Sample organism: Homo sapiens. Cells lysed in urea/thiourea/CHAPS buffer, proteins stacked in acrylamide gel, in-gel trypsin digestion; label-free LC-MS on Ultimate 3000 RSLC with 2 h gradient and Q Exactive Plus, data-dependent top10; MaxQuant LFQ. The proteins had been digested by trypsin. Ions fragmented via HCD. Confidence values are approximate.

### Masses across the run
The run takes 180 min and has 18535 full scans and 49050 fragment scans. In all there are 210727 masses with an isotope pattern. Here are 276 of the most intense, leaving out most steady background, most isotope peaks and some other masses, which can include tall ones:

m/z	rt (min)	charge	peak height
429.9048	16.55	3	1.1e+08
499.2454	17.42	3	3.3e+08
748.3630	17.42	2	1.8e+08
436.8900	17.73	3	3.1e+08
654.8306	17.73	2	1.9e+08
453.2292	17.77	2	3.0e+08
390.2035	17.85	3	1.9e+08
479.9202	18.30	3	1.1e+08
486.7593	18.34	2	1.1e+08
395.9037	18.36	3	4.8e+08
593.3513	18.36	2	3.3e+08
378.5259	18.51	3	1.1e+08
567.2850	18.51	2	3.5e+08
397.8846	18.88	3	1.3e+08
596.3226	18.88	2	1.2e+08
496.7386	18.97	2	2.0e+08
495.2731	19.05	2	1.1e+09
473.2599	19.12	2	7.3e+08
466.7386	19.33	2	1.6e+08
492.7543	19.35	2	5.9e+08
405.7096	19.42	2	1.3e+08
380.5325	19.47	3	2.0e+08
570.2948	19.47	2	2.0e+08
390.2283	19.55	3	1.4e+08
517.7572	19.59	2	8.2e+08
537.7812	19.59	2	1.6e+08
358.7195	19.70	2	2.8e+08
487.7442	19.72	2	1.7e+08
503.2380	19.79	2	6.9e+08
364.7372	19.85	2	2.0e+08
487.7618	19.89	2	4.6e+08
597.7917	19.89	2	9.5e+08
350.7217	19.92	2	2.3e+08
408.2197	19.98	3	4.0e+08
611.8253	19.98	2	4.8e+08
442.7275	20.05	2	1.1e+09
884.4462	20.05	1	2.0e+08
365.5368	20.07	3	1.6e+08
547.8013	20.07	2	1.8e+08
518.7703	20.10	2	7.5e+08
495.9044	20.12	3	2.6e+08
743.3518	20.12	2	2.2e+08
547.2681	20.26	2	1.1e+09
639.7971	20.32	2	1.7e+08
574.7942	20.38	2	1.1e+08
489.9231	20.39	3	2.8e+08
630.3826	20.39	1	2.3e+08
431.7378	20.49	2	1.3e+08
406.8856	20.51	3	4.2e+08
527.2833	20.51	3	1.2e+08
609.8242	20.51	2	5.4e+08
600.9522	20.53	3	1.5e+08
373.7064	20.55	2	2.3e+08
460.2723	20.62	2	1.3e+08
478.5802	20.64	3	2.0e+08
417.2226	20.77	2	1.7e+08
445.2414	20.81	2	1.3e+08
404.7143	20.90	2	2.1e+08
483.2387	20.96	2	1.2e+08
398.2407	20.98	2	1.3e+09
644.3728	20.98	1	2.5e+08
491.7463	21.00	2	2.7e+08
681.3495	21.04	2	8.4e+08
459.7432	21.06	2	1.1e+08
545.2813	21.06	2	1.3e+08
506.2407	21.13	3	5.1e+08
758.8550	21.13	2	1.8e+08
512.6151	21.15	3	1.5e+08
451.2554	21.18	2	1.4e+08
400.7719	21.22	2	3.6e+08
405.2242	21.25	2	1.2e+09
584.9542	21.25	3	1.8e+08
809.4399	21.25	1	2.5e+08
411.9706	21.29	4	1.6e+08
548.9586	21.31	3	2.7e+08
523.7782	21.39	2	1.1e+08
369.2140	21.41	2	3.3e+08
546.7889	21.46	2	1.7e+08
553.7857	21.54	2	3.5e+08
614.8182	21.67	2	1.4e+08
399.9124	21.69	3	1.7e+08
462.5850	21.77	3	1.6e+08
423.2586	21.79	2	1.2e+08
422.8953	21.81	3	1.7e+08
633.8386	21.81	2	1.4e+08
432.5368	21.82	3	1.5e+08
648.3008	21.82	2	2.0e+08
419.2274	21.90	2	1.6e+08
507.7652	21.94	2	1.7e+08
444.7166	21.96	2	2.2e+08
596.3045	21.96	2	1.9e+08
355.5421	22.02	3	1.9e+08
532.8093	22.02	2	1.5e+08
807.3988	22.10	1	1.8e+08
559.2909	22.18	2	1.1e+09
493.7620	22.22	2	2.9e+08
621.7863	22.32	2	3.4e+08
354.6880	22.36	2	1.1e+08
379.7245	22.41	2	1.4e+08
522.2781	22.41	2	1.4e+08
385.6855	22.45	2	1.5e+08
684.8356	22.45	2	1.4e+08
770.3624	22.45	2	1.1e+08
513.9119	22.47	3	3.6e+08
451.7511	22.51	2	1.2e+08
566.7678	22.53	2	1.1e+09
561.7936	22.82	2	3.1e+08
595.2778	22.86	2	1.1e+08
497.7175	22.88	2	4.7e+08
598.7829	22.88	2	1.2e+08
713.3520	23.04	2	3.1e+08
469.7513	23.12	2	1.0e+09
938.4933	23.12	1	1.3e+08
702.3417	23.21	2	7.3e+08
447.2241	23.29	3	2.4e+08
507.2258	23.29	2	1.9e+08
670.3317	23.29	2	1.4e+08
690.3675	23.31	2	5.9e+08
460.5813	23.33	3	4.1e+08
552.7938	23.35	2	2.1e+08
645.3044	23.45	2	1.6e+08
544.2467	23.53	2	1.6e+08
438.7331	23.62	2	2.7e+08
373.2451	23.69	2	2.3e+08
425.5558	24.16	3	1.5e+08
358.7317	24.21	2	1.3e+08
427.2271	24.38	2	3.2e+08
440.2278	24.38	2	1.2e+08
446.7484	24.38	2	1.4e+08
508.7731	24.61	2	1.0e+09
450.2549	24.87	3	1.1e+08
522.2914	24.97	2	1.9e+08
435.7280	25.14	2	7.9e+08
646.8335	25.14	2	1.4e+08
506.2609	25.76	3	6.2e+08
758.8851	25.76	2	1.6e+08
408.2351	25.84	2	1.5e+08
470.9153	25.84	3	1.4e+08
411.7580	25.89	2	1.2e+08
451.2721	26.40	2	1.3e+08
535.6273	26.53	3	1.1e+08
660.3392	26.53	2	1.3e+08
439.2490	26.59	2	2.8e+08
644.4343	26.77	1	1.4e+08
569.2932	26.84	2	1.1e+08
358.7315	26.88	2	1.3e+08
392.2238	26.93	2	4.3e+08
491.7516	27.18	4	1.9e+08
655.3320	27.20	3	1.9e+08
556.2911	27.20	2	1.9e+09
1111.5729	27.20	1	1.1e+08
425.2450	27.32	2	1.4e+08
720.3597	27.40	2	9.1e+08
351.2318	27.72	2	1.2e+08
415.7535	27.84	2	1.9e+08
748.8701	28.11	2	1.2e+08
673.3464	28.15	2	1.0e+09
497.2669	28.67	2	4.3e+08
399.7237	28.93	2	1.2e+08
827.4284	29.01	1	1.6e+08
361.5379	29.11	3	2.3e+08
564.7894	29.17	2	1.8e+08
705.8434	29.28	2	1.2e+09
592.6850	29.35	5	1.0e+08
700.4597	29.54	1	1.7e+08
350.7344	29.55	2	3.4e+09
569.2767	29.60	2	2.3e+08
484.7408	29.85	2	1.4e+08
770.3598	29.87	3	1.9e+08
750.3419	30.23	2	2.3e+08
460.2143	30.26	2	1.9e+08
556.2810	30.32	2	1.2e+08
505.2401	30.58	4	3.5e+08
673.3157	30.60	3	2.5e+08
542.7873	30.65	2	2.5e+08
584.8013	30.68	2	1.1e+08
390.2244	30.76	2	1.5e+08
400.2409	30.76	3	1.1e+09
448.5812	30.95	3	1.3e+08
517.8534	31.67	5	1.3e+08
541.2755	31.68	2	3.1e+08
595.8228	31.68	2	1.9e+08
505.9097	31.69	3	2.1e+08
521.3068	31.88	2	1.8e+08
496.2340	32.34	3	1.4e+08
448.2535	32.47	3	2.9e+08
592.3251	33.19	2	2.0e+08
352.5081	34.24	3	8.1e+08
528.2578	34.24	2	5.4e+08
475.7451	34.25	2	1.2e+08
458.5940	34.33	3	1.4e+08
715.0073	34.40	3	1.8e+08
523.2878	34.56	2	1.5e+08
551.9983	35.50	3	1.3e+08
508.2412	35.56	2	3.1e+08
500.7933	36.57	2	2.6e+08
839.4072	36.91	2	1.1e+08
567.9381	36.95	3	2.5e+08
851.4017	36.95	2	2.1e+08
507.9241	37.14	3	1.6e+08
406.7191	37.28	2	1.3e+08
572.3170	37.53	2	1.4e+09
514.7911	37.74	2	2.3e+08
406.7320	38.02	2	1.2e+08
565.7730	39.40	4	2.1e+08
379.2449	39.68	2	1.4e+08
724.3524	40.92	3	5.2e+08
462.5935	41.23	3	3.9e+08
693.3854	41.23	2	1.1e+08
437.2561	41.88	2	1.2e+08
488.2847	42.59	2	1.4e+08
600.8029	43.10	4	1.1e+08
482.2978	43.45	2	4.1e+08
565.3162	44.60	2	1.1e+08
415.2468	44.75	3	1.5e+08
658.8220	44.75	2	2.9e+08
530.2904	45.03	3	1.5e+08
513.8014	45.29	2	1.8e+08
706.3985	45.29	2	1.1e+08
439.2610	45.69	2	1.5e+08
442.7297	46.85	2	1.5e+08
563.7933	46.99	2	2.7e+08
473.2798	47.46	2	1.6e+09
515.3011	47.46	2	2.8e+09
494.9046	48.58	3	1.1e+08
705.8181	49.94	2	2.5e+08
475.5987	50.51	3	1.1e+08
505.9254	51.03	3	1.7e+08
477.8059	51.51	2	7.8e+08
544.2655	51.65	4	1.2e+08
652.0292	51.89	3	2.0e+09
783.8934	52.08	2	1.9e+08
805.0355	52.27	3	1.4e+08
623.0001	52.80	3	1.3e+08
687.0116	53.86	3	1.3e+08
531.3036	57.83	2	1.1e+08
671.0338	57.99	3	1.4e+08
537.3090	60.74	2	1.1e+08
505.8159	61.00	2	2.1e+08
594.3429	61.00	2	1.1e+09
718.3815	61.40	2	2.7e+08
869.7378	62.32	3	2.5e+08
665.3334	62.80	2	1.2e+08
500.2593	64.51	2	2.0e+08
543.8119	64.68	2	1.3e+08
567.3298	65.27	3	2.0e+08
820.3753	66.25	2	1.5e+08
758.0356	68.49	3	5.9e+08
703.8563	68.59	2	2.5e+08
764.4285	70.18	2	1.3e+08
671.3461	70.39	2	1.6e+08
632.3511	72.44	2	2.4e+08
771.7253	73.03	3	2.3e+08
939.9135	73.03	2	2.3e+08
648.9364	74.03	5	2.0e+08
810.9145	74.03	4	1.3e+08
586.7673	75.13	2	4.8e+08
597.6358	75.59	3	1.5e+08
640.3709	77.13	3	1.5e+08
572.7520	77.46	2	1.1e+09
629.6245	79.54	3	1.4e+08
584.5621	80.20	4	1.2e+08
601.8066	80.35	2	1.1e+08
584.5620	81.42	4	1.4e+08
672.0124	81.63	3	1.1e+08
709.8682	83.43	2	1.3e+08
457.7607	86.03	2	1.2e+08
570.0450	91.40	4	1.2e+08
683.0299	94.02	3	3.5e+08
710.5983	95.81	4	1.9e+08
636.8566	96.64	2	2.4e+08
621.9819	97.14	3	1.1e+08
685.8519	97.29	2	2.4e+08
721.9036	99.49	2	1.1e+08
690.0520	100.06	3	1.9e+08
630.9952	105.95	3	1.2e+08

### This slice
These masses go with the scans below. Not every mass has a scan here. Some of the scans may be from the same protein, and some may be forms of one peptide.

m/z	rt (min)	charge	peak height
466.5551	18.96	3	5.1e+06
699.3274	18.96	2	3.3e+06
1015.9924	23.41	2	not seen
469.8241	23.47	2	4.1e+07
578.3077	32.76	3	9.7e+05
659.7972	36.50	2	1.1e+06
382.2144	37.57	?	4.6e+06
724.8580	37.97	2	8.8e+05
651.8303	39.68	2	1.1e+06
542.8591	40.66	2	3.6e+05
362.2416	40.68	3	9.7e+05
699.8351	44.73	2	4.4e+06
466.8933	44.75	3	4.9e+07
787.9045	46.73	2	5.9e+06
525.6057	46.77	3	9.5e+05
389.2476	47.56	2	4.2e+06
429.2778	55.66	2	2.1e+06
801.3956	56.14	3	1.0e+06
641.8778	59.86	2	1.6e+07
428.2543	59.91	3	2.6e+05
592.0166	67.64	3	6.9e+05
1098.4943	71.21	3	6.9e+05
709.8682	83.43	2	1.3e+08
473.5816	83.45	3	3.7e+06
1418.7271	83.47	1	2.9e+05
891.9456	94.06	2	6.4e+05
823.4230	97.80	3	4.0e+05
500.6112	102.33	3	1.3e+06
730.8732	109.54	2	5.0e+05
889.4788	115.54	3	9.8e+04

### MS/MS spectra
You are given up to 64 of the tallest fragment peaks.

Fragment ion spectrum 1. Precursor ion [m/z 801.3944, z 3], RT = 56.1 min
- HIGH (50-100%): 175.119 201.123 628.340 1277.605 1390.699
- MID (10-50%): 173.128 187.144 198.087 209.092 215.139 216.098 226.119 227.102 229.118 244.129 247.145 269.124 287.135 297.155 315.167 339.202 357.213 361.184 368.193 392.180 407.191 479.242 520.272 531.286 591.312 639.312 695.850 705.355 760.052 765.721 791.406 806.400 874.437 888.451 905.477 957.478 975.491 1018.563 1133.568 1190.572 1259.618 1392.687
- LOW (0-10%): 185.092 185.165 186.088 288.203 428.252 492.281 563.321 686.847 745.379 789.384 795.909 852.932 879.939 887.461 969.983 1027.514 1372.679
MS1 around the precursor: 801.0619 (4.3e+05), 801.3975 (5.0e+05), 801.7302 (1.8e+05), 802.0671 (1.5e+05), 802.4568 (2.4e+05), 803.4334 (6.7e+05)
Interpretation: no confident match

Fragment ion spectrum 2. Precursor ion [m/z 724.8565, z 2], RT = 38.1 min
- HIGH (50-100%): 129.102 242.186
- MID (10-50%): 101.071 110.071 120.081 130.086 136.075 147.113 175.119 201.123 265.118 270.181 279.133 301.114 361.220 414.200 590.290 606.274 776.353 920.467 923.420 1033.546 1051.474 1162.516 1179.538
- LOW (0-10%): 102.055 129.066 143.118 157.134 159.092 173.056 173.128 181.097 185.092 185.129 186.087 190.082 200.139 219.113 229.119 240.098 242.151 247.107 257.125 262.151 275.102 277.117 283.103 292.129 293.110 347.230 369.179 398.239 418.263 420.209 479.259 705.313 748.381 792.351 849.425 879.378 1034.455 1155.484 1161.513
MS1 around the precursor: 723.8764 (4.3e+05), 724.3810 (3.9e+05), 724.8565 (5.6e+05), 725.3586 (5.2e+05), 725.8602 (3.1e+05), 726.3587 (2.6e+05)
Interpretation: [+57.0215]-VLQQFADNDVSR, probability 0.55
From: Peroxisomal multifunctional enzyme type 2 (HSD17B4, P51659), if the peptide is right
Identified fragments: 101.07 = immonium Q; 120.08 = immonium F; 129.10 = a1; 175.12 = y1; 219.11 = internal FA; 242.15 = internal LQ; 242.19 = a2; 257.13 = internal QQ; 262.15 = y2; 270.18 = b2; 301.11 = internal ADN; 361.22 = y3; 398.24 = b3; 590.29 = y5; 705.31 = y6; 776.35 = y7; 923.42 = y8; 1034.46 = y9-NH3; 1051.47 = y9; 1162.52 = y10-NH3; 1179.54 = y10

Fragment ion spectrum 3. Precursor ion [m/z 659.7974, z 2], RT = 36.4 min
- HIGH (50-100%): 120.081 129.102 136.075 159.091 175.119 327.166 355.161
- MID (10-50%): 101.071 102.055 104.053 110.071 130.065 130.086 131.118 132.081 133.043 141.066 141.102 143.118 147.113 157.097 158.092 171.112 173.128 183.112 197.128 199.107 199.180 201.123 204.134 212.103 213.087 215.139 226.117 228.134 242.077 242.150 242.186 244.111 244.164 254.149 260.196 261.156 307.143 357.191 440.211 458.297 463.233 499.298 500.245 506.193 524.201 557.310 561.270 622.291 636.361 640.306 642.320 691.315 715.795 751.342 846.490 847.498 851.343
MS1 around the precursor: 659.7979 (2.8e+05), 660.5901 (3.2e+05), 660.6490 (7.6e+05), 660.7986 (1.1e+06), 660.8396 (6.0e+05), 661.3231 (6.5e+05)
Interpretation: SN[-17.0265]GLIC[+57.0215]GGNGVC[+57.0215]K, probability 0.70
From: Integrin beta-1 (ITGB1, P05556), if the peptide is right
Identified fragments: 129.10 = y1-H2O; 130.09 = y1-NH3; 133.04 = immonium C(cam); 147.11 = y1; 242.08 = b3; 307.14 = y2; 327.17 = a4; 355.16 = b4; 463.23 = y4; 691.32 = y7; 851.34 = y8

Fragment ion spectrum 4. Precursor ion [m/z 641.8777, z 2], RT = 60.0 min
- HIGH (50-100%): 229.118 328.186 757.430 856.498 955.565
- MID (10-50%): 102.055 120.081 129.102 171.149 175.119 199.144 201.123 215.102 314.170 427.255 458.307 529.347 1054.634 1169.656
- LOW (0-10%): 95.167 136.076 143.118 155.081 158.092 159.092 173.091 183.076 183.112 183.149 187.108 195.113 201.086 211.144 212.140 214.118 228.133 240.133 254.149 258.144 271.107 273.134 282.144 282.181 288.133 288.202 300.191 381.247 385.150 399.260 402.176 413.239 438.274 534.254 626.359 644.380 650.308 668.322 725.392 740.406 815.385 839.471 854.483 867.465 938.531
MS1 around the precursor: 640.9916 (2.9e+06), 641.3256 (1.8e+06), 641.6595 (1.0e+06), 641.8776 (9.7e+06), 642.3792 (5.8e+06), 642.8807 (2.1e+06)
Interpretation: IDVVVNNAGILR, probability 0.99
From: Peroxisomal multifunctional enzyme type 2 (HSD17B4, P51659)
Identified fragments: 158.09 = y1-NH3; 171.15 = internal VV-CO; 175.12 = y1; 187.11 = internal DV-CO; 199.14 = internal VV; 201.12 = a2; 214.12 = internal VN; 215.10 = internal DV; 229.12 = b2; 288.20 = y2; 300.19 = a3; 314.17 = internal DVV; 328.19 = b3; 399.26 = a4; 413.24 = internal DVVV; 427.26 = b4; 458.31 = y4; 529.35 = y5; 626.36 = y6-NH3; 740.41 = y7-NH3; 757.43 = y7; 839.47 = y8-NH3; 856.50 = y8; 938.53 = y9-NH3; 955.57 = y9; 1054.63 = y10; 1169.66 = y11

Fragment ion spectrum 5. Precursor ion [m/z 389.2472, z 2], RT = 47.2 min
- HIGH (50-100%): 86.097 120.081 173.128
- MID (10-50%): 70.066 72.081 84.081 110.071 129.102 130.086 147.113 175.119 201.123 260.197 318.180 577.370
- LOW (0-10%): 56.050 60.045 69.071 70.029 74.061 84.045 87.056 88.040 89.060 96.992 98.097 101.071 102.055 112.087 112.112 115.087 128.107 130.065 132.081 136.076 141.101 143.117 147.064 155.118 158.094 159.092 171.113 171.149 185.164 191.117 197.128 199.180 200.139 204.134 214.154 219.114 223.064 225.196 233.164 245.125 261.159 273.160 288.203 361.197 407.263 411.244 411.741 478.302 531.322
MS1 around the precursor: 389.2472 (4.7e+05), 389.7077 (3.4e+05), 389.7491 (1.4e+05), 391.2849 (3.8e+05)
Interpretation: SIVAFLK, probability 0.99
From: Protein disulfide-isomerase A5 (PDIA5, Q14554)
Identified fragments: 60.05 = a1; 72.08 = immonium V; 84.08 = immonium K-NH3; 86.10 = immonium L/I; 120.08 = immonium F; 129.10 = y1-H2O; 130.09 = y1-NH3; 143.12 = internal VA-CO; 147.11 = y1; 171.11 = internal VA; 173.13 = a2; 191.12 = internal AF-CO; 201.12 = b2; 219.11 = internal AF; 233.16 = internal FL-CO; 260.20 = y2; 261.16 = internal FL; 318.18 = internal VAF; 407.26 = y3; 478.30 = y4; 577.37 = y5

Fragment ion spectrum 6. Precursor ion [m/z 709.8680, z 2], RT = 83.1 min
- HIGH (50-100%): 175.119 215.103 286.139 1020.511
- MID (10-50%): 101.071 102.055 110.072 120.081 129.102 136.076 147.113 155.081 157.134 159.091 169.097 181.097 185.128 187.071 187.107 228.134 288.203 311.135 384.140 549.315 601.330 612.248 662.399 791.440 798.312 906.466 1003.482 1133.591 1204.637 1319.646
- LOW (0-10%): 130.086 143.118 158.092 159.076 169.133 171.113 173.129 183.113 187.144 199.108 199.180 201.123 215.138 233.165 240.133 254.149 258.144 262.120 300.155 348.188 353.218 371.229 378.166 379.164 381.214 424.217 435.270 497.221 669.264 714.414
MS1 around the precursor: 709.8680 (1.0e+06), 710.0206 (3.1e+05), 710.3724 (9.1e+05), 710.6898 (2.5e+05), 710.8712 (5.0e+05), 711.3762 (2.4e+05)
Interpretation: VDALNDEINFLR, probability 0.99
From: Keratin, type II cytoskeletal 7 (KRT7, P08729) (or a close relative)
Identified fragments: 102.06 = immonium E; 120.08 = immonium F; 157.13 = internal AL-CO; 158.09 = y1-NH3; 159.08 = internal DA-CO; 175.12 = y1; 185.13 = internal AL; 187.07 = internal DA; 187.11 = a2; 215.10 = b2; 228.13 = internal LN; 258.14 = a3; 262.12 = internal NF; 286.14 = b3; 288.20 = y2; 300.16 = internal DAL; 381.21 = b4-H2O; 435.27 = y3; 549.32 = y4; 662.40 = y5; 791.44 = y6; 906.47 = y7; 1003.48 = y8-NH3; 1020.51 = y8; 1133.59 = y9; 1204.64 = y10

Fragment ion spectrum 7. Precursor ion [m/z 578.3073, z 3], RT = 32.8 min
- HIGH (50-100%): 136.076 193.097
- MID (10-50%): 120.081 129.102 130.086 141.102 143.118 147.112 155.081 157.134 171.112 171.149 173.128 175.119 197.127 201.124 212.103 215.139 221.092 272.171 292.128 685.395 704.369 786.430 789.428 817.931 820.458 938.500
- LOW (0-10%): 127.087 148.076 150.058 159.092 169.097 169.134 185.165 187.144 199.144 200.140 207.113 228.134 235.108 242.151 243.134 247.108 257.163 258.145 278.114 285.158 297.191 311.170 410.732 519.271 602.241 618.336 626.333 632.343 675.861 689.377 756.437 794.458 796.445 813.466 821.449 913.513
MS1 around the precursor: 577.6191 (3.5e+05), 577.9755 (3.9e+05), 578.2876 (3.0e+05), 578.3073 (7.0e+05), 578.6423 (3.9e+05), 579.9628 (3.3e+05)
Interpretation: PGGLGSSSLYGLGASRPR picked at isotope +1, probability 0.90
From: Keratin, type II cytoskeletal 7 (KRT7, P08729) (or a close relative)
Identified fragments: 127.09 = a2; 136.08 = immonium Y; 155.08 = b2; 175.12 = y1; 212.10 = b3; 228.13 = internal GGL; 242.15 = internal LGA; 258.15 = internal LGS; 272.17 = y2; 285.16 = y5-NH3(2+); 626.33 = y6-NH3; 632.34 = y12(2+); 675.86 = y13(2+); 704.37 = y14(2+); 789.43 = y16(2+); 796.45 = y8-NH3; 813.47 = y8; 817.93 = y17(2+)

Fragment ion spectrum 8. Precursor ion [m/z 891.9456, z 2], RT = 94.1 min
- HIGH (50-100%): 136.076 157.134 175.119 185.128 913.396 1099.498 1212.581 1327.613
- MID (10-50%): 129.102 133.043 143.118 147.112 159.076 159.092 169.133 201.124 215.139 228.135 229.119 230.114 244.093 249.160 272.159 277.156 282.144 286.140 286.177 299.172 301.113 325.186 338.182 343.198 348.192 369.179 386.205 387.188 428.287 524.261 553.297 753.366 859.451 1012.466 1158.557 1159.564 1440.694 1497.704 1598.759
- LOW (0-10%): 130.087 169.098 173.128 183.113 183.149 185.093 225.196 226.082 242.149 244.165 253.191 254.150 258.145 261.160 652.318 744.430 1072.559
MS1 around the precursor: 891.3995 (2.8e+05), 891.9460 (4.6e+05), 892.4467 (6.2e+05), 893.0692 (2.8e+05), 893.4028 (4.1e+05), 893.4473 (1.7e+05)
Interpretation: ALTGIDLSVC[+57.0215]TQWYR, probability 0.99
From: Cell division cycle and apoptosis regulator protein 1 (CCAR1, Q8IX12)
Identified fragments: 133.04 = immonium C(cam); 136.08 = immonium Y; 157.13 = a2; 159.08 = internal TG; 159.09 = immonium W; 173.13 = internal LS-CO; 175.12 = y1; 183.11 = internal LS-H2O; 185.13 = b2; 201.12 = internal LS; 215.14 = internal LT; 229.12 = internal ID; 230.11 = internal TQ; 254.15 = internal LTG-H2O; 272.16 = internal LTG; 286.14 = internal GID; 286.18 = b3; 325.19 = b4-H2O; 338.18 = y2; 343.20 = b4; 387.19 = internal TGID; 524.26 = y3; 553.30 = b6-H2O; 652.32 = y4; 753.37 = y5; 913.40 = y6; 1012.47 = y7; 1099.50 = y8; 1212.58 = y9; 1327.61 = y10; 1440.69 = y11; 1497.70 = y12; 1598.76 = y13

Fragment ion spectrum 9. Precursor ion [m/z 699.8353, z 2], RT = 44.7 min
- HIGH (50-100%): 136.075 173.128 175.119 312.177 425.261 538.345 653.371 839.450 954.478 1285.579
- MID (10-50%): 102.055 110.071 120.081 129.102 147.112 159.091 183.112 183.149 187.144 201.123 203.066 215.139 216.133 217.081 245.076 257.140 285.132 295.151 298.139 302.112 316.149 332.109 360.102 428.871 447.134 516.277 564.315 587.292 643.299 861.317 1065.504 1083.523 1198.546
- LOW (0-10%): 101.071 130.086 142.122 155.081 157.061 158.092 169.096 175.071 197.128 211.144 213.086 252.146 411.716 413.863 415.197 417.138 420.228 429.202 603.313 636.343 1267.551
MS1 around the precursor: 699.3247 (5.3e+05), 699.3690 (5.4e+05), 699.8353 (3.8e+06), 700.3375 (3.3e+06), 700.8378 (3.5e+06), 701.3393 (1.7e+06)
Interpretation: ISDEDWDIIHR, probability 0.99
From: Peroxisomal multifunctional enzyme type 2 (HSD17B4, P51659)
Identified fragments: 102.06 = immonium E; 110.07 = immonium H; 158.09 = y1-NH3; 159.09 = immonium W; 173.13 = a2; 175.07 = internal SD-CO; 175.12 = y1; 183.11 = b2-H2O; 201.12 = b2; 203.07 = internal SD; 217.08 = internal DE-CO; 245.08 = internal DE; 295.15 = y2-NH3; 298.14 = b3-H2O; 302.11 = internal DW; 312.18 = y2; 316.15 = b3; 332.11 = internal SDE; 360.10 = internal DED; 411.72 = y6-NH3(2+); 415.20 = internal WDI; 417.14 = internal DWD; 420.23 = y6(2+); 425.26 = y3; 447.13 = internal SDED; 538.35 = y4; 636.34 = y5-NH3; 643.30 = y10(2+); 653.37 = y5; 839.45 = y6; 861.32 = b7; 954.48 = y7; 1065.50 = y8-H2O; 1083.52 = y8; 1198.55 = y9; 1285.58 = y10

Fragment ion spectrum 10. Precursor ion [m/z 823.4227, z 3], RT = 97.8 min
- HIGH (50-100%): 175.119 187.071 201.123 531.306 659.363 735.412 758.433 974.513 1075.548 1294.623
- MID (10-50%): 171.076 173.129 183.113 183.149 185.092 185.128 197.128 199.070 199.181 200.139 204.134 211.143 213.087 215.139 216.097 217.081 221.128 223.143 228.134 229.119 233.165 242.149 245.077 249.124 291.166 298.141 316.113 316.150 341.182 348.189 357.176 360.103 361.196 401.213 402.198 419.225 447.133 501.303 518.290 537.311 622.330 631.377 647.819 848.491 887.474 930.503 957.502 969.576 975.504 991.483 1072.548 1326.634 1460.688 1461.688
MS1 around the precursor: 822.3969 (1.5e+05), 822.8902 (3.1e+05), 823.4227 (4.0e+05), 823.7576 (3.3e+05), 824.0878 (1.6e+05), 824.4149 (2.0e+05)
Interpretation: SGVAGHLILSDEDVTSEVQGLWR, probability 0.98
From: Plexin-B1 (PLXNB1, O43157)
Identified fragments: 175.12 = y1; 228.13 = internal GVA; 298.14 = internal LSD-H2O; 316.15 = internal LSD; 357.18 = internal EVQ; 360.10 = internal DED; 361.20 = y2; 447.13 = internal SDED; 531.31 = y4; 622.33 = b7; 647.82 = b13(2+); 659.36 = y5; 735.41 = b8; 758.43 = y6; 848.49 = b9; 887.47 = y7; 974.51 = y8; 1075.55 = y9; 1294.62 = b13

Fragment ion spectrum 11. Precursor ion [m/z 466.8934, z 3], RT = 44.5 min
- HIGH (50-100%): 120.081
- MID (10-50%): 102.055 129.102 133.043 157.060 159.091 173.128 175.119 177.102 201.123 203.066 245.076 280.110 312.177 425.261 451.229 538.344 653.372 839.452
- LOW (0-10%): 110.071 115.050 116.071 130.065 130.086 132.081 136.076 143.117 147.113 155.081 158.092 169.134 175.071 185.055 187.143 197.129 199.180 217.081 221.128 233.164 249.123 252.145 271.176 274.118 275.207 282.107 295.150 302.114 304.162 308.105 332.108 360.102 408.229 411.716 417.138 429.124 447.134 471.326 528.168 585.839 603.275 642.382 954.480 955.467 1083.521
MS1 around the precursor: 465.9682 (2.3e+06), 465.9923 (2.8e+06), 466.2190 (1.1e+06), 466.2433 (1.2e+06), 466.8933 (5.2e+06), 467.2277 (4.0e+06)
Same neutral mass as scan 9, at another charge and at about the same time. Shared peaks include that scan's y1, y2, y3, y4, y5, y6, y7 and y8.
Interpretation: ISDEDWDIIHR, probability 0.99
From: Peroxisomal multifunctional enzyme type 2 (HSD17B4, P51659)
Identified fragments: 102.06 = immonium E; 110.07 = immonium H; 158.09 = y1-NH3; 159.09 = immonium W; 173.13 = a2; 175.12 = y1; 201.12 = b2; 295.15 = y2-NH3; 312.18 = y2; 332.11 = internal SDE; 360.10 = internal DED; 411.72 = y6-NH3(2+); 417.14 = internal DWD; 425.26 = y3; 447.13 = internal SDED; 538.34 = y4; 653.37 = y5; 839.45 = y6; 954.48 = y7; 1083.52 = y8

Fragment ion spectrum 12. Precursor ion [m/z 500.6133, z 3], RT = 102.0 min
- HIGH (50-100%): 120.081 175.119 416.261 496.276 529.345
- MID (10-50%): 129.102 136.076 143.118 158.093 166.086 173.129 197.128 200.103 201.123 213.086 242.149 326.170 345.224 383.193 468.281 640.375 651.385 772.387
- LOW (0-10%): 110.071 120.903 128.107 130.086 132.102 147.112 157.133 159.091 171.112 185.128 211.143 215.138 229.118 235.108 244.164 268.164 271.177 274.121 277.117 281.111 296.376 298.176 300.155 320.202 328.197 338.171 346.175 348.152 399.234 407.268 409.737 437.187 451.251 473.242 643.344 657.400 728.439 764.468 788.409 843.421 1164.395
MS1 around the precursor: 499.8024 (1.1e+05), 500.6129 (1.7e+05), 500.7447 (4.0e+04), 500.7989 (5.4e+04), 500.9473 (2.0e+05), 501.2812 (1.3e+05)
Interpretation: [+57.0215]-LPDIFEAQIAGLR, probability 0.90
From: Keratin, type II cytoskeletal 7 (KRT7, P08729) (or a close relative)
Identified fragments: 120.08 = immonium F; 143.12 = a1; 157.13 = internal IA-CO; 158.09 = y1-NH3; 171.11 = b1; 175.12 = y1; 185.13 = internal IA; 200.10 = internal AQ; 201.12 = internal DI-CO; 213.09 = internal PD; 229.12 = internal DI; 242.15 = internal QI; 268.16 = b2; 271.18 = y2-NH3; 277.12 = internal FE; 326.17 = internal PDI; 328.20 = y3-NH3; 345.22 = y3; 383.19 = b3; 399.23 = y4-NH3; 416.26 = y4; 468.28 = a4; 473.24 = internal PDIF; 496.28 = b4; 529.35 = y5; 640.38 = y6-NH3; 643.34 = b5; 657.40 = y6; 728.44 = y7; 772.39 = b6; 843.42 = b7

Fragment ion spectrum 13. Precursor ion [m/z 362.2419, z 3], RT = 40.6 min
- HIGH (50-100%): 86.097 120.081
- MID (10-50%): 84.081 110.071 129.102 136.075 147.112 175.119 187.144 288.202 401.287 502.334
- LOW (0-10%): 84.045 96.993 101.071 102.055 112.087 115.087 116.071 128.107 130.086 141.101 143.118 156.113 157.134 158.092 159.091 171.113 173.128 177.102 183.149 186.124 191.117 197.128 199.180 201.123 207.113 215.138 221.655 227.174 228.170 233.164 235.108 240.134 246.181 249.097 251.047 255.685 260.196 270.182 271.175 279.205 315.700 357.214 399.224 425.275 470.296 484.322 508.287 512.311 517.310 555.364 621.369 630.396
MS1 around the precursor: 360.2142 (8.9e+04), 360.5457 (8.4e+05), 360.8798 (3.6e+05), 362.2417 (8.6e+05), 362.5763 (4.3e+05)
Interpretation: VKELLTLIR, probability 0.99
From: Peroxisomal acyl-coenzyme A oxidase 1 (ACOX1, Q15067)
Identified fragments: 84.05 = immonium E-H2O; 84.08 = immonium K-NH3; 86.10 = immonium L/I; 102.06 = immonium E; 112.09 = immonium R-NH3; 158.09 = y1-NH3; 175.12 = y1; 228.17 = b2; 271.18 = y2-NH3; 288.20 = y2; 357.21 = b3; 401.29 = y3; 470.30 = b4; 484.32 = y4-H2O; 502.33 = y4

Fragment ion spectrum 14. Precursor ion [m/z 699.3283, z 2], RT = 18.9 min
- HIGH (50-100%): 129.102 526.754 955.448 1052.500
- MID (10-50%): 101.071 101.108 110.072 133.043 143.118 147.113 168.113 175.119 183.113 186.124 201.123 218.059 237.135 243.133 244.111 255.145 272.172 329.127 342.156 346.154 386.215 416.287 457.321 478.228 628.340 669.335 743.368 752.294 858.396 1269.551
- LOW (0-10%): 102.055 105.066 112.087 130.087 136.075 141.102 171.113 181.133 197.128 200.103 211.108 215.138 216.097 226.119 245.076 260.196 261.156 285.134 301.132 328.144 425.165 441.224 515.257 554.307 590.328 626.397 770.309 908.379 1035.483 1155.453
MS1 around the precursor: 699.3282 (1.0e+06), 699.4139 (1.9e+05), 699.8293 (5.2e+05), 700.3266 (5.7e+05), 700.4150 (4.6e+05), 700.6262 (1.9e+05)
Interpretation: KGC[+57.0215]PPDDIENPR, probability 0.99
From: Integrin beta-1 (ITGB1, P05556)
Identified fragments: 101.11 = a1; 102.06 = immonium E; 112.09 = immonium R-NH3; 133.04 = immonium C(cam); 168.11 = b2-H2O; 175.12 = y1; 186.12 = b2; 215.14 = internal IE-CO; 218.06 = internal GC[+57.0215]; 243.13 = internal IE; 255.15 = y2-NH3; 272.17 = y2; 328.14 = b6(2+); 329.13 = b3-NH3; 346.15 = b3; 386.22 = y3; 425.17 = internal PPDD; 478.23 = y8(2+); 515.26 = y4; 526.75 = y9(2+); 628.34 = y5; 743.37 = y6; 770.31 = b7; 858.40 = y7; 955.45 = y8; 1035.48 = y9-NH3; 1052.50 = y9; 1269.55 = y11

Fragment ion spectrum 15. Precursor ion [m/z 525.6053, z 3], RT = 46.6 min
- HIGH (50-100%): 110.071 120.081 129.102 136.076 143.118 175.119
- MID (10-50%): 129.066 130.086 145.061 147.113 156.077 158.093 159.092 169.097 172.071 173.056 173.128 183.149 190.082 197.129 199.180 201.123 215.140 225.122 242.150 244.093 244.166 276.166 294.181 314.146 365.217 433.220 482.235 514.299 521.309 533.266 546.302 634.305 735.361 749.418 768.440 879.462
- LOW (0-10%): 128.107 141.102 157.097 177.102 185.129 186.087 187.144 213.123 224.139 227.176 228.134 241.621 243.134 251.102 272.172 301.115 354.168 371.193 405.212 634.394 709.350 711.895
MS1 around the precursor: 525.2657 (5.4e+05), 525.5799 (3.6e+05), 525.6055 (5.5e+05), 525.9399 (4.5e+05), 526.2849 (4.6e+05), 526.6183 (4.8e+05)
Interpretation: QLELENLTTQETR, probability 0.99
From: Tyrosine-protein phosphatase non-receptor type 1 (PTPN1, P18031)
Identified fragments: 158.09 = y1-NH3; 175.12 = y1; 224.14 = b2-H2O; 225.12 = b2-NH3; 242.15 = b2; 276.17 = y2; 354.17 = b3-NH3; 371.19 = b3; 405.21 = y3; 533.27 = y4; 709.35 = b6-H2O; 735.36 = y6

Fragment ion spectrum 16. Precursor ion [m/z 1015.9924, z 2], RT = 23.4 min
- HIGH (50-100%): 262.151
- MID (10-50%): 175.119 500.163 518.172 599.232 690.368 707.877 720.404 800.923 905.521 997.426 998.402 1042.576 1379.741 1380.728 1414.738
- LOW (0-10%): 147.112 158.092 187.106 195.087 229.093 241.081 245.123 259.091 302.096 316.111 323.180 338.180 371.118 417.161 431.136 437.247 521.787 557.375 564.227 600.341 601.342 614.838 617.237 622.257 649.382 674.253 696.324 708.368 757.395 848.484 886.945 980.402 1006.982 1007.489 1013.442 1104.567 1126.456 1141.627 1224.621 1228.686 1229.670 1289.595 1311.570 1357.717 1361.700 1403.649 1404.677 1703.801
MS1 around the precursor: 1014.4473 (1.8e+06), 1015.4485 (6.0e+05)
Interpretation: [+42.0106]-SEGDSVGESVHGKPSVVYR, probability 0.99
From: Protein RER1 (RER1, O15258)
Identified fragments: 158.09 = y1-NH3; 175.12 = y1; 187.11 = internal SV; 195.09 = internal HG; 241.08 = b2-H2O; 259.09 = b2; 302.10 = internal EGD; 316.11 = b3; 323.18 = internal HGK; 338.18 = y2; 431.14 = b4; 437.25 = y3; 500.16 = b5-H2O; 518.17 = b5; 521.79 = y9(2+); 599.23 = b6-H2O; 614.84 = y11(2+); 617.24 = b6; 674.25 = b7; 707.88 = y13(2+); 720.40 = y6; 757.40 = y14(2+); 800.92 = y15(2+); 848.48 = y7; 886.95 = y17(2+); 905.52 = y8; 1006.98 = prec-H2O(2+); 1007.49 = prec-NH3(2+); 1042.58 = y9; 1126.46 = b11; 1141.63 = y10; 1228.69 = y11; 1311.57 = b13; 1357.72 = y12; 1414.74 = y13

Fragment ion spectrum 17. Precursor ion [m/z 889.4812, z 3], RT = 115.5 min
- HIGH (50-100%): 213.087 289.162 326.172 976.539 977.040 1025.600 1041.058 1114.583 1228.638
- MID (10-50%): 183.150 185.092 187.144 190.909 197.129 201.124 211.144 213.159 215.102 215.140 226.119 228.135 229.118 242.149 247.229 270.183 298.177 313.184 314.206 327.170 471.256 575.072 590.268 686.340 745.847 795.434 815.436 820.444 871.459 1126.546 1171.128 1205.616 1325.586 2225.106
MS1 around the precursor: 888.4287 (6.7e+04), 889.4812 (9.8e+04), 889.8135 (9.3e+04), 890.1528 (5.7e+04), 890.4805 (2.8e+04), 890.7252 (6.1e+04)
Interpretation: LPDIFEAQIAGLRGQLEALQVDGGR, probability 0.90
From: Keratin, type II cytoskeletal 7 (KRT7, P08729) (or a close relative)
Identified fragments: 183.15 = a2; 185.09 = internal PD-CO; 201.12 = internal DI-CO; 211.14 = b2; 213.09 = internal PD; 215.10 = internal VD; 228.14 = internal QV; 229.12 = internal DI; 242.15 = internal QI; 289.16 = y3; 298.18 = a3; 313.18 = internal AQI; 326.17 = b3; 815.44 = y8; 820.44 = y16(2+); 976.54 = y19(2+); 977.04 = y19(2+) iso1; 1041.06 = y20(2+); 1114.58 = y21(2+); 1171.13 = y22(2+); 1228.64 = y23(2+)

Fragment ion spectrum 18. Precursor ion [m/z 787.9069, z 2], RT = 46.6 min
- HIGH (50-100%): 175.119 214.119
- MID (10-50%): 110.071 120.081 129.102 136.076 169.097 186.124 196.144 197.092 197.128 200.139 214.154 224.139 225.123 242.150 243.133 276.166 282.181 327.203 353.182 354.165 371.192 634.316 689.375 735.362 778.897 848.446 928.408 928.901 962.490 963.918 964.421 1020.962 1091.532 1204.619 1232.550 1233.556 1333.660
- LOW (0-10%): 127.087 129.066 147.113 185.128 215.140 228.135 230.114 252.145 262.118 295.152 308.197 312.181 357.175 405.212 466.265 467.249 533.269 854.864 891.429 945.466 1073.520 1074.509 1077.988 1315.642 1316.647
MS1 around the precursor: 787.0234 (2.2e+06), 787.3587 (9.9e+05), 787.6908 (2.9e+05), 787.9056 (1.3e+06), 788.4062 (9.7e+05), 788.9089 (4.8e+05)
The same neutral mass as scan 15, at another charge and at about the same time. Shared peaks include scan 15's b2, b3, y1, y2, y3, y4 and y6.
Interpretation: QLELENLTTQETR, probability 0.99
From: Tyrosine-protein phosphatase non-receptor type 1 (PTPN1, P18031)
Identified fragments: 175.12 = y1; 197.13 = internal LT-H2O; 200.14 = internal NL-CO; 214.15 = a2; 215.14 = internal LT; 224.14 = b2-H2O; 225.12 = b2-NH3; 228.14 = internal NL; 230.11 = internal TQ; 242.15 = b2; 243.13 = internal LE; 276.17 = y2; 353.18 = b3-H2O; 354.17 = b3-NH3; 357.18 = internal LEN; 371.19 = b3; 405.21 = y3; 466.27 = b4-H2O; 467.25 = b4-NH3; 533.27 = y4; 634.32 = y5; 735.36 = y6; 778.90 = prec-H2O(2+); 848.45 = y7; 945.47 = y8-NH3; 962.49 = y8; 1073.52 = y9-H2O; 1074.51 = y9-NH3; 1091.53 = y9; 1204.62 = y10; 1315.64 = y11-H2O; 1316.65 = y11-H2O iso1; 1333.66 = y11

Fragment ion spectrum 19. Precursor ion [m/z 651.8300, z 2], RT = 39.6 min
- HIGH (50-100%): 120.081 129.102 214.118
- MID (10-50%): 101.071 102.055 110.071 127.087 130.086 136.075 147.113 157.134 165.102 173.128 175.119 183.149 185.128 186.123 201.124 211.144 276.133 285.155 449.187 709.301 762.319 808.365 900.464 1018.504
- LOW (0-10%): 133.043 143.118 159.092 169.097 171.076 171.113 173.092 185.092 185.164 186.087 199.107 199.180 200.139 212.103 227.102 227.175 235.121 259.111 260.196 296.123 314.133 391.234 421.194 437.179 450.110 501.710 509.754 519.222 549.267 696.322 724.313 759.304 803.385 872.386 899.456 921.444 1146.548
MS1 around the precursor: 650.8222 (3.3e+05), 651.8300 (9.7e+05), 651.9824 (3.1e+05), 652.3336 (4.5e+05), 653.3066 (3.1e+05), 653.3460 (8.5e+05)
Interpretation: [+57.0215]-VGAPLVC[+57.0215]C[+57.0215]EIK, probability 0.85
From: Fatty acid CoA ligase Acsl3 (ACSL3, O95573)
Identified fragments: 102.06 = immonium E; 129.10 = a1; 130.09 = y1-NH3; 133.04 = immonium C(cam); 147.11 = y1; 186.12 = a2; 214.12 = b2; 260.20 = y2; 285.16 = b3; 450.11 = internal C[+57.0215]C[+57.0215]E; 509.75 = y8(2+); 549.27 = y4; 709.30 = y5; 808.37 = y6; 921.44 = y7; 1018.50 = y8; 1146.55 = y10

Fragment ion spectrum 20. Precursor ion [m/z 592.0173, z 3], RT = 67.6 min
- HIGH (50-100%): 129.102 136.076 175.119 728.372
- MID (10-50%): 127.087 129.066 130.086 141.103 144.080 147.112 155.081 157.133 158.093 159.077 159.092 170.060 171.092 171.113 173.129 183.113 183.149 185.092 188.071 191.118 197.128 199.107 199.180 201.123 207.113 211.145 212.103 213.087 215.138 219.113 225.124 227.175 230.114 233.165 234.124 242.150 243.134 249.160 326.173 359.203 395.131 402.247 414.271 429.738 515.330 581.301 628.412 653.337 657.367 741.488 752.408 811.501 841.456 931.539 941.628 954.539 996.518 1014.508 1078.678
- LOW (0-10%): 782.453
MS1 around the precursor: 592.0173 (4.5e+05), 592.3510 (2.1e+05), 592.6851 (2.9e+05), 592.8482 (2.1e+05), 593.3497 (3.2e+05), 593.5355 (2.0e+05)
Interpretation: LPTGAQQHSILLLLNR, probability 0.99
From: General transcription factor 3C polypeptide 1 (GTF3C1, Q12789)
Identified fragments: 158.09 = y1-NH3; 175.12 = y1; 183.15 = a2; 211.15 = b2; 402.25 = y3; 515.33 = y4; 628.41 = y5; 782.45 = y14(2+); 1078.68 = y9

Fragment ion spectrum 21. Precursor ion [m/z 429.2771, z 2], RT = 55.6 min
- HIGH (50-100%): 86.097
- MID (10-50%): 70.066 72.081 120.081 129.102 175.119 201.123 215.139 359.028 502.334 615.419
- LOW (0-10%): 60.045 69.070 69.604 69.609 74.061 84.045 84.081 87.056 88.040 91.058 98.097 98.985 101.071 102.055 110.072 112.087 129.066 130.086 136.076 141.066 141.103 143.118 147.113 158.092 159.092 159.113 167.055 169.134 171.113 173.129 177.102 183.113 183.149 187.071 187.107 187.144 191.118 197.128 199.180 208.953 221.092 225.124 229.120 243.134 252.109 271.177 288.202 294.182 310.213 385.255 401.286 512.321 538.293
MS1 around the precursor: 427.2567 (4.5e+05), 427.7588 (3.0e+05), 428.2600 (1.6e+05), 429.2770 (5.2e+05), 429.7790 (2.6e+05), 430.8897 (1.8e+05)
Against scan 13, the neutral mass is about 227.16 Da lighter. The peaks in common include that scan's y1, y2, y3 and y4. Shifted by that mass: that scan's b4 to 243.13 (b2 here).
Interpretation: ELLTLIR, probability 0.65 or ELLTIIR, probability 0.30
These differ only by I and L, which have the same mass.
From: Peroxisomal acyl-coenzyme A oxidase 1 (ACOX1, Q15067) (or a close relative)
Identified fragments, assuming the first: 74.06 = immonium T; 84.05 = immonium E-H2O; 86.10 = immonium L/I; 102.06 = a1; 112.09 = immonium R-NH3; 158.09 = y1-NH3; 175.12 = y1; 215.14 = a2; 225.12 = b2-H2O; 243.13 = b2; 271.18 = y2-NH3; 288.20 = y2; 401.29 = y3; 502.33 = y4; 615.42 = y5

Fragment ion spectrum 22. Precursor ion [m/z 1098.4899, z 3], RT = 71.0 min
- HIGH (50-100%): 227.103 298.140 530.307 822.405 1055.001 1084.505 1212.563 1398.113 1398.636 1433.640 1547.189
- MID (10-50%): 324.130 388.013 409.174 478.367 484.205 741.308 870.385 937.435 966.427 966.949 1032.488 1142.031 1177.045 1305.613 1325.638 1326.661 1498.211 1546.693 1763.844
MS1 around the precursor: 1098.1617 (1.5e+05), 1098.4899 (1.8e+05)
Interpretation: AEPEAGEEQAGDDRDSGGPVLQFDYEAVANR picked at isotope +1, probability 0.90
From: Ribosomal RNA processing protein 1 homolog A (RRP1, P56182)
Identified fragments: 227.10 = internal EP; 298.14 = b3; 409.17 = b4-H2O; 484.21 = internal PEAGE; 530.31 = y5; 822.41 = y7; 937.44 = y8; 1055.00 = y19(2+); 1084.51 = y9; 1212.56 = y10; 1325.64 = y11; 1398.11 = y26(2+); 1433.64 = y27(2+); 1546.69 = y29(2+); 1547.19 = y29(2+) iso1

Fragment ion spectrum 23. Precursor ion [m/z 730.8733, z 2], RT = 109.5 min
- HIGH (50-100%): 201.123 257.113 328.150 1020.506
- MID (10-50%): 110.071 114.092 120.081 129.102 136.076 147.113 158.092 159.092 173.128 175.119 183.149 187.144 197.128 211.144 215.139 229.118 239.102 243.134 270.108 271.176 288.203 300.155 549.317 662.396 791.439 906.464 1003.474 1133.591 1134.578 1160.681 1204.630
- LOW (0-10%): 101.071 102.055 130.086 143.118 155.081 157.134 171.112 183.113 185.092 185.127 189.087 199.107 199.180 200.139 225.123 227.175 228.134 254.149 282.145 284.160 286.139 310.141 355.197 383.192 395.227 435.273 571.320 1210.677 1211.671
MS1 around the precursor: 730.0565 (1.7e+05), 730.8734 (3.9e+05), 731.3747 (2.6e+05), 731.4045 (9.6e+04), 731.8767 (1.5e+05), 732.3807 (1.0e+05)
Relative to scan 6, this peptide measures about 42.01 Da heavier. Recurring here: scan 6's y3, y4, y5, y6, y7, y8, y9 and y10. Moved by the same mass: scan 6's b2 to 257.11, b3 to 328.15.
Interpretation: [+42.0106]-VDALNDEINFLR, probability 0.80
From: Keratin, type II cytoskeletal 7 (KRT7, P08729) (or a close relative), if the peptide is right
Identified fragments: 102.06 = immonium E; 114.09 = a1; 120.08 = immonium F; 157.13 = internal AL-CO; 158.09 = y1-NH3; 175.12 = y1; 185.13 = internal AL; 200.14 = internal LN-CO; 215.14 = internal EI-CO; 225.12 = internal EI-H2O; 228.13 = internal LN; 229.12 = a2; 239.10 = b2-H2O; 243.13 = internal EI; 257.11 = b2; 271.18 = y2-NH3; 288.20 = y2; 300.16 = a3; 310.14 = b3-H2O; 328.15 = b3; 435.27 = y3; 549.32 = y4; 662.40 = y5; 791.44 = y6; 906.46 = y7; 1003.47 = y8-NH3; 1020.51 = y8; 1133.59 = y9; 1204.63 = y10

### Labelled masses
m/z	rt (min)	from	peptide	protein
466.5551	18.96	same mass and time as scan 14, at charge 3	KGC[+57.0215]PPDDIENPR	ITGB1
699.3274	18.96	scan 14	KGC[+57.0215]PPDDIENPR	ITGB1
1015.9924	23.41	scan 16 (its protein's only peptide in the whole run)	[+42.0106]-SEGDSVGESVHGKPSVVYR	RER1 (rests on one peptide)
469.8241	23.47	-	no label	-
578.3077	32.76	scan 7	PGGLGSSSLYGLGASRPR picked at isotope +1	KRT7 (or a close relative)
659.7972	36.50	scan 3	SN[-17.0265]GLIC[+57.0215]GGNGVC[+57.0215]K (uncertain)	ITGB1, if the peptide is right
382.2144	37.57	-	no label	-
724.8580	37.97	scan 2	[+57.0215]-VLQQFADNDVSR (uncertain)	HSD17B4, if the peptide is right
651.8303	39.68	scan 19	[+57.0215]-VGAPLVC[+57.0215]C[+57.0215]EIK	ACSL3
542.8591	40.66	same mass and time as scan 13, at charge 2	VKELLTLIR	ACOX1
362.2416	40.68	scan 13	VKELLTLIR	ACOX1
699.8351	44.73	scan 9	ISDEDWDIIHR	HSD17B4
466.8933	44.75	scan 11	ISDEDWDIIHR	HSD17B4
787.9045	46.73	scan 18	QLELENLTTQETR	PTPN1
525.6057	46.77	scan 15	QLELENLTTQETR	PTPN1
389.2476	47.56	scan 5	SIVAFLK	PDIA5
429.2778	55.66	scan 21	ELLTLIR (I or L uncertain)	ACOX1 (or a close relative)
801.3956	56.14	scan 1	no label	-
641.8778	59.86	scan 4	IDVVVNNAGILR	HSD17B4
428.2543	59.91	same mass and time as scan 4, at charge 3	IDVVVNNAGILR	HSD17B4
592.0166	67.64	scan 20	LPTGAQQHSILLLLNR	GTF3C1
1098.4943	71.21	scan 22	AEPEAGEEQAGDDRDSGGPVLQFDYEAVANR picked at isotope +1	RRP1
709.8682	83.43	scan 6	VDALNDEINFLR	KRT7 (or a close relative)
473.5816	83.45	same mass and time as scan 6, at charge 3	VDALNDEINFLR	KRT7 (or a close relative)
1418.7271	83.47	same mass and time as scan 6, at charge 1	VDALNDEINFLR	KRT7 (or a close relative)
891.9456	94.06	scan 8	ALTGIDLSVC[+57.0215]TQWYR	CCAR1
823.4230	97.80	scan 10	SGVAGHLILSDEDVTSEVQGLWR	PLXNB1
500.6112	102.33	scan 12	[+57.0215]-LPDIFEAQIAGLR	KRT7 (or a close relative)
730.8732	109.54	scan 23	[+42.0106]-VDALNDEINFLR (uncertain)	KRT7 (or a close relative), if the peptide is right
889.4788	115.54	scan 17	LPDIFEAQIAGLRGQLEALQVDGGR	KRT7 (or a close relative)

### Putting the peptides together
- Scans 4, 9 and 11: 2 peptides of Peroxisomal multifunctional enzyme type 2 (HSD17B4, P51659). These scans cover residues 93-104 and 111-121 of its 736 residues. Scan 2 may belong here too.
- Scans 6, 7, 12 and 17: 4 peptides of Keratin, type II cytoskeletal 7 (KRT7, P08729). These scans cover residues 31-48, 137-161 and 215-226 of its 469 residues. Scan 23 may belong here too.
- Scans 13 and 21: 2 peptides of Peroxisomal acyl-coenzyme A oxidase 1 (ACOX1, Q15067). These scans cover residues 592-600 of its 660 residues. 1 of the peptides could also come from a close relative.